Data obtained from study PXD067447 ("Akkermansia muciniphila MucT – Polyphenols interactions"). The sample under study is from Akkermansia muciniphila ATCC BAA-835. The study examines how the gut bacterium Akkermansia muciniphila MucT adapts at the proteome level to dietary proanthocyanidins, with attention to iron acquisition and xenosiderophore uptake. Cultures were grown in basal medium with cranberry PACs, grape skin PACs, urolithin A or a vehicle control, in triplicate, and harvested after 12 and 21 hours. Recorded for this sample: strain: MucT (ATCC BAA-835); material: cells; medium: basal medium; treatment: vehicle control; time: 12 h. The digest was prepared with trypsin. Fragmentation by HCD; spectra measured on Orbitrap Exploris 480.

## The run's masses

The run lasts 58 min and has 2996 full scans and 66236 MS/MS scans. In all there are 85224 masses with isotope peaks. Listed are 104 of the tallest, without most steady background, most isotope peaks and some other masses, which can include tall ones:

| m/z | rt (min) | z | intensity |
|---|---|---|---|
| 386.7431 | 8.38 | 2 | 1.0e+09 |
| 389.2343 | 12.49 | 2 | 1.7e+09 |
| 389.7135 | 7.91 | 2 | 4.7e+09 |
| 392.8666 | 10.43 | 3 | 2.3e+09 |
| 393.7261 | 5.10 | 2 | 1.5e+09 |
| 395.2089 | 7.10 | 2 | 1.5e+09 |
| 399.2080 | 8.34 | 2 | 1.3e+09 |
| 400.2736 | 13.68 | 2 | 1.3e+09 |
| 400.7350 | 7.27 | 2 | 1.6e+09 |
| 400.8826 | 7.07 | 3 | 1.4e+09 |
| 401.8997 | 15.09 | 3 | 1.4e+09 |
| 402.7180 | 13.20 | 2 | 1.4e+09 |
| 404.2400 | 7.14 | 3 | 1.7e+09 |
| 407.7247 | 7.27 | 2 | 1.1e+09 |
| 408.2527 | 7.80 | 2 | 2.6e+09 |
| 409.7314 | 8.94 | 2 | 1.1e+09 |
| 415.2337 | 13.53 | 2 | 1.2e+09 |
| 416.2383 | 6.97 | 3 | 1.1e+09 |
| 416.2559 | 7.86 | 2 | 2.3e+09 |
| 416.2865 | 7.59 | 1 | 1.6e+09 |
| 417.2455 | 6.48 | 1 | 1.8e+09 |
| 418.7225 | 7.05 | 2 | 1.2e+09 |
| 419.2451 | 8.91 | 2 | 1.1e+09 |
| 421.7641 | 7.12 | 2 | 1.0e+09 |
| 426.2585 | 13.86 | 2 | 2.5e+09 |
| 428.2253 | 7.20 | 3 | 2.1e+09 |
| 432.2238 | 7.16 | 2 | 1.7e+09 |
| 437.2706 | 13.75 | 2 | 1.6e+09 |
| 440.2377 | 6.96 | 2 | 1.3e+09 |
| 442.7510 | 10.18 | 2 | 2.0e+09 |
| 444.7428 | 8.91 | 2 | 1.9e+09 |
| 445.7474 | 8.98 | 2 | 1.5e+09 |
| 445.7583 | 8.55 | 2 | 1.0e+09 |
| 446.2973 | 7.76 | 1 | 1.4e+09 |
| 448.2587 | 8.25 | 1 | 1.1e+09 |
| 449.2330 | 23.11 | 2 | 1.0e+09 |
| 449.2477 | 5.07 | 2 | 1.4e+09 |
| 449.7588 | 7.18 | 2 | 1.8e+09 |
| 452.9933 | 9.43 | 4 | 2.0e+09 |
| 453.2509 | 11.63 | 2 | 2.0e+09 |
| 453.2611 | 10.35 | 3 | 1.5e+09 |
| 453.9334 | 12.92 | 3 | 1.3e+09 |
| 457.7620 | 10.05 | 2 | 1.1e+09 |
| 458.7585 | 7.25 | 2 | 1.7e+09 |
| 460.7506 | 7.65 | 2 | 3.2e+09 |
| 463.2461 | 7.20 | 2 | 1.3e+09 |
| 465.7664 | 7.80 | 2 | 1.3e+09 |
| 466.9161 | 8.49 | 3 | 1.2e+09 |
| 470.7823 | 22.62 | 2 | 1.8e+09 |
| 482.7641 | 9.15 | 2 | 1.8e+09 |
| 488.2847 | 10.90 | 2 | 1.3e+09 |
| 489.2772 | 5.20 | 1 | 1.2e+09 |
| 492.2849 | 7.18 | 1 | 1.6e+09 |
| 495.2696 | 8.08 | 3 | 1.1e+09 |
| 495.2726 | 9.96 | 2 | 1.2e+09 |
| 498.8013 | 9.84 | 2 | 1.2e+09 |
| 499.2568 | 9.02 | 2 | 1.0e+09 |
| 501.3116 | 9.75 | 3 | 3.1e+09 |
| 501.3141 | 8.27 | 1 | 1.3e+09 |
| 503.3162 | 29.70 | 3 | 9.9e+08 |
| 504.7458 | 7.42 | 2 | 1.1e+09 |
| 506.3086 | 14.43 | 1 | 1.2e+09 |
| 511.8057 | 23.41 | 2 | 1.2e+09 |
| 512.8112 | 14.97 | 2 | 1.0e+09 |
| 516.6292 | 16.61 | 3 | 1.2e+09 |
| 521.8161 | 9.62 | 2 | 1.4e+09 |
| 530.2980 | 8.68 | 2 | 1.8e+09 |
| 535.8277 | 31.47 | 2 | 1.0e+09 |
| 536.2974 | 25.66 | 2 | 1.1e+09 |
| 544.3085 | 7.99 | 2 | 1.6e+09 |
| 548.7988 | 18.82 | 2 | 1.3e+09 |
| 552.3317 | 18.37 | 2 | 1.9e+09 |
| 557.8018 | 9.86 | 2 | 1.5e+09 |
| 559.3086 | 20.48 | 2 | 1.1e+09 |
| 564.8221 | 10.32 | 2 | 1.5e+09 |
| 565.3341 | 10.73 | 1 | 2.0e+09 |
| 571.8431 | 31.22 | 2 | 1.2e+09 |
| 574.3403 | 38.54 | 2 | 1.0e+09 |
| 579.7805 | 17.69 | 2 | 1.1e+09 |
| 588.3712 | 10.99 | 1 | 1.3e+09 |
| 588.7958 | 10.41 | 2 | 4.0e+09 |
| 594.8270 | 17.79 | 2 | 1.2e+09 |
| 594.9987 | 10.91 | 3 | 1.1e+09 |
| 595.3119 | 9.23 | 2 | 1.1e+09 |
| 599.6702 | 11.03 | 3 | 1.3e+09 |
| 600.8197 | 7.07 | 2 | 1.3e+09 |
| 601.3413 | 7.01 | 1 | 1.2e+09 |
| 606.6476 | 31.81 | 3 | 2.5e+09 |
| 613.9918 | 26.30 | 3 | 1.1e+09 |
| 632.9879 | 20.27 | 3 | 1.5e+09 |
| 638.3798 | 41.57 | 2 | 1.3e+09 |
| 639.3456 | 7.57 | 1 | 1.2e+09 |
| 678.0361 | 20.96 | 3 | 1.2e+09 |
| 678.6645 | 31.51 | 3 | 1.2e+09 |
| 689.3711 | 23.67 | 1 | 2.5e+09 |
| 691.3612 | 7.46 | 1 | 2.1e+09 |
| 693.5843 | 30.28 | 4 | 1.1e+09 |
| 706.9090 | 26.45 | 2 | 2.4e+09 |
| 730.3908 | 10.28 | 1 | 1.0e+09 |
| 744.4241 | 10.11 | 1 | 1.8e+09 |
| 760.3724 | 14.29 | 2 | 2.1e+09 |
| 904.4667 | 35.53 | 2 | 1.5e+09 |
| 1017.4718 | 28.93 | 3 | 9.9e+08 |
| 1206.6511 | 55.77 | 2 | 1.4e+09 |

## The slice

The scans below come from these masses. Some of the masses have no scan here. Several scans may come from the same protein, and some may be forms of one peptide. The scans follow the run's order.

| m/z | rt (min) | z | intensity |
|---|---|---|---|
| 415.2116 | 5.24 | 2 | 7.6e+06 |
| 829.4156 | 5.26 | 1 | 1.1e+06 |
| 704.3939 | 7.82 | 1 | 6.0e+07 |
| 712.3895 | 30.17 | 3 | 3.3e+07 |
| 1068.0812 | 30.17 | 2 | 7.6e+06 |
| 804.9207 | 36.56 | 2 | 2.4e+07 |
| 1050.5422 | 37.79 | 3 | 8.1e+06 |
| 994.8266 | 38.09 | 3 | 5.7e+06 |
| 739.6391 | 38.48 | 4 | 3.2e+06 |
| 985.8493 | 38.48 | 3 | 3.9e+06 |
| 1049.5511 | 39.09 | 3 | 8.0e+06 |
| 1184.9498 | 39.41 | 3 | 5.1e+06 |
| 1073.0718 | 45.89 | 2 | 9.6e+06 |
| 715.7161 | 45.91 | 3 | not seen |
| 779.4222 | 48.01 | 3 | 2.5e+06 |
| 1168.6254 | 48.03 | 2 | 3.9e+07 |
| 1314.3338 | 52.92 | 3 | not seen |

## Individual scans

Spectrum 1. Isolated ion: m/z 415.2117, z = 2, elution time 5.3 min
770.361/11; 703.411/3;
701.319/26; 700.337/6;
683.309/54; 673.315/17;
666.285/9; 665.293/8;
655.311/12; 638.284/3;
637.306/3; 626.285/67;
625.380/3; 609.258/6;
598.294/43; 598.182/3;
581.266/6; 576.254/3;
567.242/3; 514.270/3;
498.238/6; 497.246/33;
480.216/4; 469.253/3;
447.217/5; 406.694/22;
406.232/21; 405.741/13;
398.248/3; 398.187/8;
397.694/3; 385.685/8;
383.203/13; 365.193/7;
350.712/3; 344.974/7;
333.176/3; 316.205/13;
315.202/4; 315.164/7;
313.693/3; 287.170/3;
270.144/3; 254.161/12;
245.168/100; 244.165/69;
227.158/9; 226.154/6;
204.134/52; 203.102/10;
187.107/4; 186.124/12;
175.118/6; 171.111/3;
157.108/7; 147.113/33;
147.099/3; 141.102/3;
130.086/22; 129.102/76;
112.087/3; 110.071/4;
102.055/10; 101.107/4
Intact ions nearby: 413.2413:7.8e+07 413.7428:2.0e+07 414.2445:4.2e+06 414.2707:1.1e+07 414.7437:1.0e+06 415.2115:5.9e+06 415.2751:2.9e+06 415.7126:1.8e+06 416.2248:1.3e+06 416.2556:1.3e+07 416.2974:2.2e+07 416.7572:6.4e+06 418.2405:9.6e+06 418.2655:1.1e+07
Possible identities:
#1 RPENEGK (firm)
Protein: Cysteine synthase (Amuc_2014, B2UP53)
Matched peaks: y1 (147.113); y2 (204.134); y3 (333.176); y4 (447.217); y6 (673.315); b2 (254.161); b3 (383.203); b4 (497.246); b5 (626.285); b6 (683.309); y1-H2O (129.102); y1-NH3 (130.086); y2-H2O (186.124); y2-NH3 (187.107); y3-H2O (315.164); b3-H2O (365.193); b4-NH3 (480.216); b5-NH3 (609.258); b6-H2O (665.293); b6-NH3 (666.285); a4 (469.253); a5 (598.294); a6 (655.311); precursor-NH3++ (406.694); Imm-K (101.107); Imm-E (102.055); Imm-R-NH3 (112.087)

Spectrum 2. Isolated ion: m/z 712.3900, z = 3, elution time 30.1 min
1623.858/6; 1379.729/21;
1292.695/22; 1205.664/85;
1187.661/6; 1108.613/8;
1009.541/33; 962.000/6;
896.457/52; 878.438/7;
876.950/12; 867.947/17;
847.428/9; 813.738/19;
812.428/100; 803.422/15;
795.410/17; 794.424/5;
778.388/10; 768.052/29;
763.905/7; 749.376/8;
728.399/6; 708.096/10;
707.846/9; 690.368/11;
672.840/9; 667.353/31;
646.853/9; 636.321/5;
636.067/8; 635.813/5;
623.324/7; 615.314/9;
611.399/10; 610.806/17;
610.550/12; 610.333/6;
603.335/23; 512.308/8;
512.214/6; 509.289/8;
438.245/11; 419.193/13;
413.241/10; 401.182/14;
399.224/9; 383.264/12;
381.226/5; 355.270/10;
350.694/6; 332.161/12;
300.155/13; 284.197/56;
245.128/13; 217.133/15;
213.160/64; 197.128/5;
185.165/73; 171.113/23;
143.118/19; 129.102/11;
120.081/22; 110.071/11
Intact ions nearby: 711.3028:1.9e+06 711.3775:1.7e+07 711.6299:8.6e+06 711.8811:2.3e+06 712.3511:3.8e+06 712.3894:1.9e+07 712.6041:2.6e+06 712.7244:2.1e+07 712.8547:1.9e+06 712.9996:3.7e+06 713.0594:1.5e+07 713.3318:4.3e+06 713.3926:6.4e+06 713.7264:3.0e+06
Possible identities:
#1 IVAVEPFSSPVLTQGTAGPHK (firm)
Protein: Cysteine synthase (Amuc_2014, B2UP53)
Matched peaks: y3 (381.226); y4 (438.245); y5 (509.289); y6 (610.333); y7 (667.353); y8 (795.410); y9 (896.457); y10 (1009.541); y11 (1108.613); y12 (1205.664); y12++ (603.335); y13 (1292.695); y13++ (646.853); y14 (1379.729); y14++ (690.368); y15++ (763.905); y16 (1623.858); y16++ (812.428); y17++ (876.950); y19++ (962.000); b2 (213.160); b3 (284.197); b4 (383.264); b5 (512.308); y1-H2O (129.102); y8-NH3 (778.388); y12-H2O (1187.661); y16-H2O++ (803.422); y17-H2O++ (867.947); a2 (185.165); a4 (355.270); internal-VA-CO (143.118); internal-VA (171.113); internal-PV (197.128); internal-PF-CO (217.133); internal-PF (245.128); internal-AVE (300.155); internal-PFS (332.161); internal-VAVE (399.224); internal-PFSS (419.193); internal-PFSSPV (615.314); Imm-H (110.071); Imm-F (120.081)

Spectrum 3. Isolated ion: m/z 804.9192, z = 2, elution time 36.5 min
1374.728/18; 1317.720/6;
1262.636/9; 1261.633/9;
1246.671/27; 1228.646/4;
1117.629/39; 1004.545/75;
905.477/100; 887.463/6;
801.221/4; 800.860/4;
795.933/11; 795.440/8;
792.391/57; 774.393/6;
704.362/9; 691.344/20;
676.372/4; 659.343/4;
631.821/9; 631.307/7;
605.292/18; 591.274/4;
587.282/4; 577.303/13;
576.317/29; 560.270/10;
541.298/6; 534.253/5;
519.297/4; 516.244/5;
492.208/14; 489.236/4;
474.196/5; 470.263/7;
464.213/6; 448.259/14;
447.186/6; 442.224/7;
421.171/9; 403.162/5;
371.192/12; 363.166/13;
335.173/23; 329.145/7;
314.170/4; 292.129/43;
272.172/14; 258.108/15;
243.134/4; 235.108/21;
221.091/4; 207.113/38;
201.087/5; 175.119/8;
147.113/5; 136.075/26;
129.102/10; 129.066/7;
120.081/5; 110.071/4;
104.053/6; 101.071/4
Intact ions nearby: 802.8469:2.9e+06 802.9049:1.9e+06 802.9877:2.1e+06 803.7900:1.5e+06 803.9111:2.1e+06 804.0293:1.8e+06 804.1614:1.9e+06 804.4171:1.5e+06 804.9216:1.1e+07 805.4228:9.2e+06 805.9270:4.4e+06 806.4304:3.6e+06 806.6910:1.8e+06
Possible identities:
#1 AYGAELVLTDGALGMK (firm)
Protein: Cysteine synthase (Amuc_2014, B2UP53)
Matched peaks: y1 (147.113); y3 (335.173); y4 (448.259); y5 (519.297); y6 (576.317); y7 (691.344); y8 (792.391); y9 (905.477); y10 (1004.545); y11 (1117.629); y12 (1246.671); y14 (1374.728); b2 (235.108); b3 (292.129); b4 (363.166); b5 (492.208); b6 (605.292); b7 (704.362); y1-H2O (129.102); y9-H2O (887.463); b5-H2O (474.196); b6-H2O (587.282); a2 (207.113); a5 (464.213); internal-GA-CO (101.071); internal-GA (129.066); internal-AE (201.087); internal-YG (221.091); internal-EL (243.134); internal-GAE (258.108); internal-AEL (314.170); internal-GAEL (371.192); internal-YGAE (421.171); Imm-M (104.053); Imm-Y (136.075)

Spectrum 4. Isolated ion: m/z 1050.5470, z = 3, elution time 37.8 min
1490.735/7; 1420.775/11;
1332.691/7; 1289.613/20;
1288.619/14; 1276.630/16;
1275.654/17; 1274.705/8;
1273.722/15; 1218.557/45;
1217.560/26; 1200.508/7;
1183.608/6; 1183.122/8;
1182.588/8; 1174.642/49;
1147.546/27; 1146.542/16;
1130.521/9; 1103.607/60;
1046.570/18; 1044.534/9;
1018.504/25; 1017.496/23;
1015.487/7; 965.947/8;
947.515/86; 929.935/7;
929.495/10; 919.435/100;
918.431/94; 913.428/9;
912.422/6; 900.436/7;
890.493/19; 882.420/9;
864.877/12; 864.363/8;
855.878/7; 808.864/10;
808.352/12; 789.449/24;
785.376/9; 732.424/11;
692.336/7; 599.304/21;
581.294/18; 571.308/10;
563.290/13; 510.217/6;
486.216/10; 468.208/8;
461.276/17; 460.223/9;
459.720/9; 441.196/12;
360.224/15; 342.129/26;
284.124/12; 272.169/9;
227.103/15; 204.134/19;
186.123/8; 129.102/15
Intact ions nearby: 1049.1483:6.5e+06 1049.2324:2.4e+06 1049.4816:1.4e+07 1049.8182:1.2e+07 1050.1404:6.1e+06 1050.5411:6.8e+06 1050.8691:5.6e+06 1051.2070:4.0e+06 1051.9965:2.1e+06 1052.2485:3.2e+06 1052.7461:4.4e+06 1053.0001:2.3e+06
Possible identities:
#1 TTGPEIWNDTEGKADIFVAGVGTGGTITGVGK picked at isotope +1 (good)
Protein: Cysteine synthase (Amuc_2014, B2UP53)
Matched peaks: y2 (204.134); y4 (360.224); y5 (461.276); y8 (732.424); y9 (789.449); y10 (890.493); y11 (947.515); y12 (1046.570); y13 (1103.607); y14 (1174.642); y15 (1273.722); y16 (1420.775); y25++ (1182.588); y26++ (1275.654); b5 (486.216); b6 (599.304); b7 (785.376); b15++ (808.352); y1-H2O (129.102); y2-H2O (186.123); y11-H2O (929.495); b5-H2O (468.208); b6-H2O (581.294); b17-NH3++ (929.935); a6 (571.308); precursor-NH3+++ (1044.534); internal-PE (227.103); internal-GPE (284.124)

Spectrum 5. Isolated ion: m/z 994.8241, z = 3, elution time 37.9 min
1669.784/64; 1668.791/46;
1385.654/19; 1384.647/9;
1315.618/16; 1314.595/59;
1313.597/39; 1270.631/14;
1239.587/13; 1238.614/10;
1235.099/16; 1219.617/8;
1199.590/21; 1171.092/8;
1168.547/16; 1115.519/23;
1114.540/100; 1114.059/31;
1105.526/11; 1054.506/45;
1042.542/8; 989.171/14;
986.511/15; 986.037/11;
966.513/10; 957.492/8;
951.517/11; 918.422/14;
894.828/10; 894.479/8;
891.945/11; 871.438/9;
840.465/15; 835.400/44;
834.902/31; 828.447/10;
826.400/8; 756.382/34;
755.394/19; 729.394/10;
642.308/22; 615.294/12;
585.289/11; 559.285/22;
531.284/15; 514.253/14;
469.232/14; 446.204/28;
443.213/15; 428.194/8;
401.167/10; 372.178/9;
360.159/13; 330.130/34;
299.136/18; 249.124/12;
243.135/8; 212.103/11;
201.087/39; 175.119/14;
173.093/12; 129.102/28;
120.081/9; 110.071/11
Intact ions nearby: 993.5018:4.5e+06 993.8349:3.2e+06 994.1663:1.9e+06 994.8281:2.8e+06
Possible identities:
#1 AEELAAGLPNSFIPGQ(+0.98)FANPSNPEAHFR (tentative)
#2 AEELAAGLPN(+0.98)SFIPGQFANPSNPEAHFR (speculative)
The peaks do not settle the modification site.
Protein: Cysteine synthase (Amuc_2014, B2UP53)
Matched peaks (top candidate): y1 (175.119); y6 (756.382); y9 (1054.506); y10 (1168.547); y11 (1239.587); y15 (1669.784); y15++ (835.400); y16++ (891.945); y20++ (1114.540); y21++ (1171.092); y22++ (1199.590); y23++ (1235.099); y24++ (1270.631); b2 (201.087); b3 (330.130); b4 (443.213); b5 (514.253); b6 (585.289); b7 (642.308); b8 (755.394); y15-H2O++ (826.400); y20-H2O++ (1105.526); a2 (173.093); internal-PN (212.103); internal-EL (243.135); internal-PNS (299.136); internal-EEL (372.178); internal-PNSF (446.204); internal-PNSFI (559.285); Imm-H (110.071); Imm-F (120.081)

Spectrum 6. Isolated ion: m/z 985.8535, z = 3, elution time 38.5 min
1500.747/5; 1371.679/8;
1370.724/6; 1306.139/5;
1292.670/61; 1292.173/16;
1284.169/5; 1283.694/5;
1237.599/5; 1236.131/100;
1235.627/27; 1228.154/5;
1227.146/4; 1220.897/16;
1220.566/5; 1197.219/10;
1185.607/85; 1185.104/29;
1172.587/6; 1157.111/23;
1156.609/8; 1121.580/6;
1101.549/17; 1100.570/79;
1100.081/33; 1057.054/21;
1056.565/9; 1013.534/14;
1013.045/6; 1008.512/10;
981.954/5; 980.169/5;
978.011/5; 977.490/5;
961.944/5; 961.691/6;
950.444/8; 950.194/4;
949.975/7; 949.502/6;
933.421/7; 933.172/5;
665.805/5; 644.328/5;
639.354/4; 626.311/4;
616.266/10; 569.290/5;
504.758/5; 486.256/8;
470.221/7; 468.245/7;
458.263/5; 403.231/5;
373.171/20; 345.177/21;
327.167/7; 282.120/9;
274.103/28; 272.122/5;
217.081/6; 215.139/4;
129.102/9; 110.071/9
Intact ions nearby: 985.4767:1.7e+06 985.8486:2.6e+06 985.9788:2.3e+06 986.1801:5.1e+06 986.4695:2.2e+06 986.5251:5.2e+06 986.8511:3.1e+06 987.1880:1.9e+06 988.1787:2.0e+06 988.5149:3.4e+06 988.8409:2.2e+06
Possible identities:
#1 TDGVLTGISSGAALWAATQVARRPENEGK (good)
Protein: Cysteine synthase (Amuc_2014, B2UP53)
Matched peaks: y9 (1056.565); y11 (1283.694); y19++ (1013.045); y21++ (1100.081); y22++ (1156.609); y23++ (1185.104); y24++ (1235.627); y25++ (1292.173); b2 (217.081); b3 (274.103); b4 (373.171); b5 (486.256); b7 (644.328); b16 (1500.747); y1-H2O (129.102); y24-NH3++ (1227.146); b5-H2O (468.245); b6-H2O (569.290); b7-H2O (626.311); a4 (345.177); a5 (458.263); precursor-NH3+++ (980.169); internal-DGV (272.122); y22++ isotope (1157.111)

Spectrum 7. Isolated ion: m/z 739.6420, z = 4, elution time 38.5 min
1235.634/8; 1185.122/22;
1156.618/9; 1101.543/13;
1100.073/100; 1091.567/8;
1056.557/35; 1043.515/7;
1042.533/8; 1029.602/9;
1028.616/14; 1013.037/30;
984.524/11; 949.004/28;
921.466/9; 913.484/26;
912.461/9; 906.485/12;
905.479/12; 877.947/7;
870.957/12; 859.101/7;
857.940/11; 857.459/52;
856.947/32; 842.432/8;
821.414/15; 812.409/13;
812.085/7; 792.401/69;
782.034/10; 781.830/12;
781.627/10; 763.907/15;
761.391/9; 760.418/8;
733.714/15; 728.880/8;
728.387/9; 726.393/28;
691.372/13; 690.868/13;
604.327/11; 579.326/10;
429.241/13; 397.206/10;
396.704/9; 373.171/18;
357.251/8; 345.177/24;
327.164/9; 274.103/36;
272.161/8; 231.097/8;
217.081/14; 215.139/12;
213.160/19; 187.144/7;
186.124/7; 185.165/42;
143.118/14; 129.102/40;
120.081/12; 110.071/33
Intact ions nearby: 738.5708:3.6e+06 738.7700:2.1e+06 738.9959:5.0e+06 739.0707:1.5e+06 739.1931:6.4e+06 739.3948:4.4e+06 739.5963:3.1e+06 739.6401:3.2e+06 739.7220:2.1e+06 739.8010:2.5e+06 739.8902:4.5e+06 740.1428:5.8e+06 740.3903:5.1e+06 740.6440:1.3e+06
The same neutral mass as scan 6, in a different charge state and at about the same time. Shared peaks include scan 6's b3, b4, y9, y19++, y21++, y22++, y23++ and y24++.
Possible identities:
#1 TDGVLTGISSGAALWAATQVARRPENEGK (firm)
Protein: Cysteine synthase (Amuc_2014, B2UP53)
Matched peaks: y9 (1056.557); y13++ (728.387); y14++ (763.907); y15++ (856.947); y16++ (913.484); y17++ (949.004); y18++ (984.524); y19++ (1013.037); y21++ (1100.073); y21+++ (733.714); y22++ (1156.618); y23++ (1185.122); y24++ (1235.634); b2 (217.081); b3 (274.103); b4 (373.171); y1-H2O (129.102); y2-H2O (186.124); y21-NH3++ (1091.567); a4 (345.177); internal-LTG (272.161)

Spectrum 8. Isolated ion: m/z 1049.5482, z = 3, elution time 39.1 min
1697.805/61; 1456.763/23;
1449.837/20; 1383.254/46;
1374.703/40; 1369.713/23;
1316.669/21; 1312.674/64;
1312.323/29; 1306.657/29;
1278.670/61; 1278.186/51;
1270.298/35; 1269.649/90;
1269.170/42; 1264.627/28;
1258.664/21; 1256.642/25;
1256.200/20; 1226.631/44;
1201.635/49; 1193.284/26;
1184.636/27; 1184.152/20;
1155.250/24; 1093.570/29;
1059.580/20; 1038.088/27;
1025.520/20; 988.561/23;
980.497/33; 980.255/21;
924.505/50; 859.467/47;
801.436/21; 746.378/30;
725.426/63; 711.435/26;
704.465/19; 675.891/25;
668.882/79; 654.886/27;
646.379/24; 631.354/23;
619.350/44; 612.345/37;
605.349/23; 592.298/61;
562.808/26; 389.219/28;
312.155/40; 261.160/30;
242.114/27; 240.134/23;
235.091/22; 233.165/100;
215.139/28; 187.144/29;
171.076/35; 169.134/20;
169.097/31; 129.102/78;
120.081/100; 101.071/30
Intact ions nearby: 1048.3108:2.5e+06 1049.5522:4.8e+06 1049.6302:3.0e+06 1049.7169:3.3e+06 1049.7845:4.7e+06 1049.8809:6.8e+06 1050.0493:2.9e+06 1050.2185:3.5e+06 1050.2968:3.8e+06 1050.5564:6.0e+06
Possible identities:
#1 RPENEGKTIVVLLPDTGDRYLSTPLFTD (good)
Protein: Cysteine synthase (Amuc_2014, B2UP53)
Matched peaks: y2 (235.091); y5 (592.298); y15 (1697.805); b9 (1025.520); b10++ (562.808); b11++ (612.345); b12++ (668.882); b13 (1449.837); b13++ (725.426); b21++ (1184.152); b23++ (1278.186); b25++ (1383.254); b26++ (1456.763); b23-H2O++ (1269.170); b23-NH3++ (1269.649); Imm-F (120.081)

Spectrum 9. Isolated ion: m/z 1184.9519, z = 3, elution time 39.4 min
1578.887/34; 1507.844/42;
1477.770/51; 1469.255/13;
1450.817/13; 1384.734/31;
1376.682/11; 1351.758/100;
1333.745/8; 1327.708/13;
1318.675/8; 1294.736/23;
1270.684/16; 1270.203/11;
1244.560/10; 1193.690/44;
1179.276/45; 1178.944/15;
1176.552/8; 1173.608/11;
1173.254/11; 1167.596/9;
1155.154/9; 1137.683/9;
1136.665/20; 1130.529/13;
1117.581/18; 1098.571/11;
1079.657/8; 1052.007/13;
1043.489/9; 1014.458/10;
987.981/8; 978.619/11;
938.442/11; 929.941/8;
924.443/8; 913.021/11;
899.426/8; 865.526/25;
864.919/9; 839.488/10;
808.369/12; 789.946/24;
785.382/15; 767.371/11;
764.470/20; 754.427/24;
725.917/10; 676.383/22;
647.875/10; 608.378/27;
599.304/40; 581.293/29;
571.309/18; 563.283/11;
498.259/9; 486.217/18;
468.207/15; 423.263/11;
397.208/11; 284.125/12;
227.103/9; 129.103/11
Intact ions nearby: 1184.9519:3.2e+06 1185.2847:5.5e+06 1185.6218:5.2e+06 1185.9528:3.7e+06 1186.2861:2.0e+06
Possible identities:
#1 TTGPEIWNDTEGKADIFVAGVGTGGTITGVGKYLK (firm)
Protein: Cysteine synthase (Amuc_2014, B2UP53)
Matched peaks: y3 (423.263); y5 (608.378); y7 (764.470); y8 (865.526); y10 (1079.657); y11 (1136.665); y12 (1193.690); y13 (1294.736); y13++ (647.875); y14 (1351.758); y14++ (676.383); y15 (1450.817); y15++ (725.917); y16 (1507.844); y16++ (754.427); y17 (1578.887); y17++ (789.946); y18++ (839.488); y19++ (913.021); y24++ (1155.154); y26++ (1270.203); y27++ (1327.708); y28++ (1384.734); y29++ (1477.770); y32+++ (1098.571); y33+++ (1117.581); b5 (486.217); b6 (599.304); b7 (785.382); b8 (899.426); b9 (1014.458); b11 (1244.560); b15++ (808.369); b16++ (864.919); b17++ (938.442); b18++ (987.981); b20++ (1052.007); y1-H2O (129.103); y14-H2O (1333.745); y29-NH3++ (1469.255); b5-H2O (468.207); b6-H2O (581.293); b7-H2O (767.371); b17-NH3++ (929.941); b20-NH3++ (1043.489); a6 (571.309); precursor-H2O+++ (1178.944); precursor-NH3+++ (1179.276); internal-PE (227.103); internal-GPE (284.125); internal-GPEI (397.208)

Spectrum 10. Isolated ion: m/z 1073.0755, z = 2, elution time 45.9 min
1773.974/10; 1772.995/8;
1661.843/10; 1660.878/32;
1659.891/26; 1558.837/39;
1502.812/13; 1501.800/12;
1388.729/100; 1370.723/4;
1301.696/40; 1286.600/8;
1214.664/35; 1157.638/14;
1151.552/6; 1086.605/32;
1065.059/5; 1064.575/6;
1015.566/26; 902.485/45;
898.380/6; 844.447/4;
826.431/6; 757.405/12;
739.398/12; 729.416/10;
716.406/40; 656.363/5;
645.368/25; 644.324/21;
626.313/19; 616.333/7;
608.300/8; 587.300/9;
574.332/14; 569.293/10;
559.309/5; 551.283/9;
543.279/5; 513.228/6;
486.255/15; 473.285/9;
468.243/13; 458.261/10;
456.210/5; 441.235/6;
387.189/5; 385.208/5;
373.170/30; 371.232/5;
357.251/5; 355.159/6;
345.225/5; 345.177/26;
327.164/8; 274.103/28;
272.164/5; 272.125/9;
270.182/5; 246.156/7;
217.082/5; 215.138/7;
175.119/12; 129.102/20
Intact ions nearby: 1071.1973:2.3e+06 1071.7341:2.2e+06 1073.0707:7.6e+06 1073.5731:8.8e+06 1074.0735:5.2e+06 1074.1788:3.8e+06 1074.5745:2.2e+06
Against scan 6, the neutral mass is about 810.40 Da lighter. Recurring here: that scan's b2, b3, b4, b5 and b7. Moved by the same mass: that scan's y9 to 246.156 (y2 here), y11 to 473.285 (y4 here).
Possible identities:
#1 TDGVLTGISSGAALWAATQVAR (firm)
Protein: Cysteine synthase (Amuc_2014, B2UP53)
Matched peaks: y1 (175.119); y2 (246.156); y3 (345.225); y4 (473.285); y5 (574.332); y6 (645.368); y7 (716.406); y8 (902.485); y9 (1015.566); y10 (1086.605); y11 (1157.638); y12 (1214.664); y13 (1301.696); y14 (1388.729); y15 (1501.800); y16 (1558.837); y17 (1659.891); b2 (217.082); b3 (274.103); b4 (373.170); b5 (486.255); b6 (587.300); b7 (644.324); b8 (757.405); b9 (844.447); y14-H2O (1370.723); b4-H2O (355.159); b5-H2O (468.243); b6-H2O (569.293); b7-H2O (626.313); b8-H2O (739.398); b9-H2O (826.431); a4 (345.177); a5 (458.261); a6 (559.309); a7 (616.333); a8 (729.416); internal-LT (215.138); internal-GVL (270.182); internal-DGV (272.125); internal-GVLT (371.232); internal-DGVL (385.208); y15 isotope (1502.812)

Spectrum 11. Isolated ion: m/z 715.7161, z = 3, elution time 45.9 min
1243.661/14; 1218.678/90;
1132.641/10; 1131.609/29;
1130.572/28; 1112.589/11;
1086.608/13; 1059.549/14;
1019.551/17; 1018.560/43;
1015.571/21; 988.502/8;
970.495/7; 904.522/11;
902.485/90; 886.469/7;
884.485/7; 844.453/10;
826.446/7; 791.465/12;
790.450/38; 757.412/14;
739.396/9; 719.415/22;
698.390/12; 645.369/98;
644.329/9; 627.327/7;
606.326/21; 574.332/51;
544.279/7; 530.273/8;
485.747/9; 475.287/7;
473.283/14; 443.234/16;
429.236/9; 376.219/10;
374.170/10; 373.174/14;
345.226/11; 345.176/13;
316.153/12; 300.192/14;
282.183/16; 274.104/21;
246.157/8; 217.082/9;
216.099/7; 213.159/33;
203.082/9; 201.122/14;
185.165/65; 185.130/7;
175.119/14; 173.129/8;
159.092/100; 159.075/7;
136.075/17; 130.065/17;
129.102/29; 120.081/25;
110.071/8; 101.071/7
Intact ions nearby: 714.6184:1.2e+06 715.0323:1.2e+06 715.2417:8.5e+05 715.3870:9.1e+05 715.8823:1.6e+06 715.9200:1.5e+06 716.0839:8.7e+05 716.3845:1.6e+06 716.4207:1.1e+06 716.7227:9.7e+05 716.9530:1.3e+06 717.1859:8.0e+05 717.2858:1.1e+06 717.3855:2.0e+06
The same neutral mass as scan 10, at another charge and at about the same time. Shared peaks include that scan's y2, y3, y4, y5, y6, y8, y9 and y10.
Possible identities:
#1 TDGVLTGISSGAALWAATQVAR (firm)
Protein: Cysteine synthase (Amuc_2014, B2UP53)
Matched peaks: y1 (175.119); y2 (246.157); y3 (345.226); y4 (473.283); y5 (574.332); y6 (645.369); y8 (902.485); y9 (1015.571); y10 (1086.608); b2 (217.082); b3 (274.104); b4 (373.174); b7 (644.329); b8 (757.412); b9 (844.453); b11 (988.502); b13 (1130.572); b14 (1243.661); y7-H2O (698.390); y8-H2O (884.485); y8-NH3++ (443.234); b8-H2O (739.396); b11-H2O (970.495); a4 (345.176); internal-TG (159.075); internal-IS-CO (173.129); internal-AL (185.130); internal-VL-CO (185.165); internal-IS (201.122); internal-VL (213.159); internal-SGA (216.099); Imm-Q (101.071); Imm-W (159.092)

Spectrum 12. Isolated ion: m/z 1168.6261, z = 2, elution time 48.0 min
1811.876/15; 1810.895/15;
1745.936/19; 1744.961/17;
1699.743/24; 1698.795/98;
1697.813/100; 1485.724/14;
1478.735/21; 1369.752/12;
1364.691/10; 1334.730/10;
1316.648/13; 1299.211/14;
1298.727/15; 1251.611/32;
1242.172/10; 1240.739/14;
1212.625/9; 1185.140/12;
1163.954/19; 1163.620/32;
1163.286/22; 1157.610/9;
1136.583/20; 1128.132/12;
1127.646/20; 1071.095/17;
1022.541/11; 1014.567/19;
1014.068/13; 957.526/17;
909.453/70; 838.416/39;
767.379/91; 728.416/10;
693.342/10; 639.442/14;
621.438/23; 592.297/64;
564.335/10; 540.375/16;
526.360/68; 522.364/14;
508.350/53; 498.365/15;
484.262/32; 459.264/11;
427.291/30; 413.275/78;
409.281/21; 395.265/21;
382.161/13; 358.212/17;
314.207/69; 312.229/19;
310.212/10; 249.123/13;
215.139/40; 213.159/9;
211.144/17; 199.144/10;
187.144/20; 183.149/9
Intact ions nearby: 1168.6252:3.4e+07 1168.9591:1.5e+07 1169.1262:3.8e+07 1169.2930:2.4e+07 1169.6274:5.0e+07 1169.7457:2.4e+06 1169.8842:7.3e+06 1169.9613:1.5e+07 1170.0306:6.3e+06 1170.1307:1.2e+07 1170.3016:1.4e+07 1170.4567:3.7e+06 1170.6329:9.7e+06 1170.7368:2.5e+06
Against scan 8, the neutral mass is about 810.39 Da lighter. The peaks in common include that scan's y5 and y15. Shifted by that mass: that scan's b9 to 215.139 (b2 here), b13 to 639.442 (b6 here).
Possible identities:
#1 TIVVLLPDTGDRYLSTPLFTD (firm)
Protein: Cysteine synthase (Amuc_2014, B2UP53)
Matched peaks: y3 (382.161); y5 (592.297); y6 (693.342); y10 (1212.625); y13 (1485.724); y15 (1697.813); y16 (1810.895); b2 (215.139); b3 (314.207); b4 (413.275); b5 (526.360); b6 (639.442); b16 (1744.961); b4-H2O (395.265); b5-H2O (508.350); b6-H2O (621.438); a2 (187.144); a5 (498.365); internal-IVV (312.229); internal-PLF (358.212)
Likely co-fragmented peptide: YKDRPGIIALIGSALSSNGINIDNIAAPADHATR, charge 3, m/z 1168.96; its peaks: y4 (484.262); y7 (767.379); y8 (838.416); y9 (909.453); b9 (1014.567); y10 (1022.541); y11 (1136.583); b11 (1240.739); y12 (1251.611); y13 (1364.691); y14 (1478.735)

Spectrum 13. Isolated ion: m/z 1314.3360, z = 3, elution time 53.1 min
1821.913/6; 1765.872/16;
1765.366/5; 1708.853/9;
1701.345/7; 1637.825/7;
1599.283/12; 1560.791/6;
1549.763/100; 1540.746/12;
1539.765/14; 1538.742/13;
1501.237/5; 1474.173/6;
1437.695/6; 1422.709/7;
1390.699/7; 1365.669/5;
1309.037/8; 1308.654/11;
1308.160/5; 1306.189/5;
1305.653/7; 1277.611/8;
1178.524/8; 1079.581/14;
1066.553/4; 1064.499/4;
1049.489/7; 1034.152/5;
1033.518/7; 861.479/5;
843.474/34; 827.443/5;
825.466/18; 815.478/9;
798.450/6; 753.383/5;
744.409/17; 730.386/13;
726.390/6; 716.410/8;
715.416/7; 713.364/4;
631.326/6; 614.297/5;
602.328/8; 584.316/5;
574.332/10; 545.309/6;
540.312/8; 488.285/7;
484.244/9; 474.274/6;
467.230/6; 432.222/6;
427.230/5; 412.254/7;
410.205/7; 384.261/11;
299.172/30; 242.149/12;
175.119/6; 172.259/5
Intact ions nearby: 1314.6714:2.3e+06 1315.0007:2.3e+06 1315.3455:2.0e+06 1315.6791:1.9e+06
Possible identities:
#1 IQGIGAGFVPGTLDTSVYDEVIAVTNEDAFSTGKELAR (good)
Protein: Cysteine synthase (Amuc_2014, B2UP53)
Matched peaks: y1 (175.119); y4 (488.285); y8 (861.479); y10 (1079.581); y13 (1437.695); y14 (1538.742); y15 (1637.825); y16 (1708.853); y17 (1821.913); y24++ (1308.160); y25++ (1365.669); y28++ (1501.237); y29++ (1549.763); y30++ (1599.283); y32++ (1701.345); y34++ (1765.366); b2 (242.149); b3 (299.172); b4 (412.254); b6 (540.312); b8 (744.409); b9 (843.474); y12-H2O (1305.653); y29-H2O++ (1540.746); b8-H2O (726.390); b9-H2O (825.466); a4 (384.261); a8 (716.410); a9 (815.478); precursor-NH3+++ (1308.654); internal-PGTLD (484.244); y34++ isotope (1765.872)

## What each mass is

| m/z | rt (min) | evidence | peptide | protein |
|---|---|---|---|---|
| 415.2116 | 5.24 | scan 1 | RPENEGK | Cysteine synthase (B2UP53) |
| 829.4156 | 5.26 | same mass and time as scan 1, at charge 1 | RPENEGK | Cysteine synthase (B2UP53) |
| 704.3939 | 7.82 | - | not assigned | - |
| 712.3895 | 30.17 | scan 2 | IVAVEPFSSPVLTQGTAGPHK | Cysteine synthase (B2UP53) |
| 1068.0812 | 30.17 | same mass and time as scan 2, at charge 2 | IVAVEPFSSPVLTQGTAGPHK | Cysteine synthase (B2UP53) |
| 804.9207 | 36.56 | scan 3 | AYGAELVLTDGALGMK | Cysteine synthase (B2UP53) |
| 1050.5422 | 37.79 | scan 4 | TTGPEIWNDTEGKADIFVAGVGTGGTITGVGK picked at isotope +1 | Cysteine synthase (B2UP53) |
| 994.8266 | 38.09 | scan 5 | AEELAAGLPNSFIPGQ(+0.98)FANPSNPEAHFR (site uncertain) | Cysteine synthase (B2UP53) |
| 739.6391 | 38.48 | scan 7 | TDGVLTGISSGAALWAATQVARRPENEGK | Cysteine synthase (B2UP53) |
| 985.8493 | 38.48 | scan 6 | TDGVLTGISSGAALWAATQVARRPENEGK | Cysteine synthase (B2UP53) |
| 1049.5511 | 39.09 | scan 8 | RPENEGKTIVVLLPDTGDRYLSTPLFTD | Cysteine synthase (B2UP53) |
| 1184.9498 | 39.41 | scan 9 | TTGPEIWNDTEGKADIFVAGVGTGGTITGVGKYLK | Cysteine synthase (B2UP53) |
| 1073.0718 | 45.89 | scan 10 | TDGVLTGISSGAALWAATQVAR | Cysteine synthase (B2UP53) |
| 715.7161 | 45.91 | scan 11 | TDGVLTGISSGAALWAATQVAR | Cysteine synthase (B2UP53) |
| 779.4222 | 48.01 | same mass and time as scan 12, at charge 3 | TIVVLLPDTGDRYLSTPLFTD | Cysteine synthase (B2UP53) |
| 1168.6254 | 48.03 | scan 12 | TIVVLLPDTGDRYLSTPLFTD | Cysteine synthase (B2UP53) |
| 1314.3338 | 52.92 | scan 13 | IQGIGAGFVPGTLDTSVYDEVIAVTNEDAFSTGKELAR | Cysteine synthase (B2UP53) |

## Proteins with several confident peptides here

- Scans 1, 2, 3, 4, 5, 6, 7, 8, 9, 10, 11, 12 and 13: 11 peptides of Cysteine synthase (Amuc_2014, B2UP53). These scans cover residues 110-125, 131-193 and 201-309 of its 309 residues.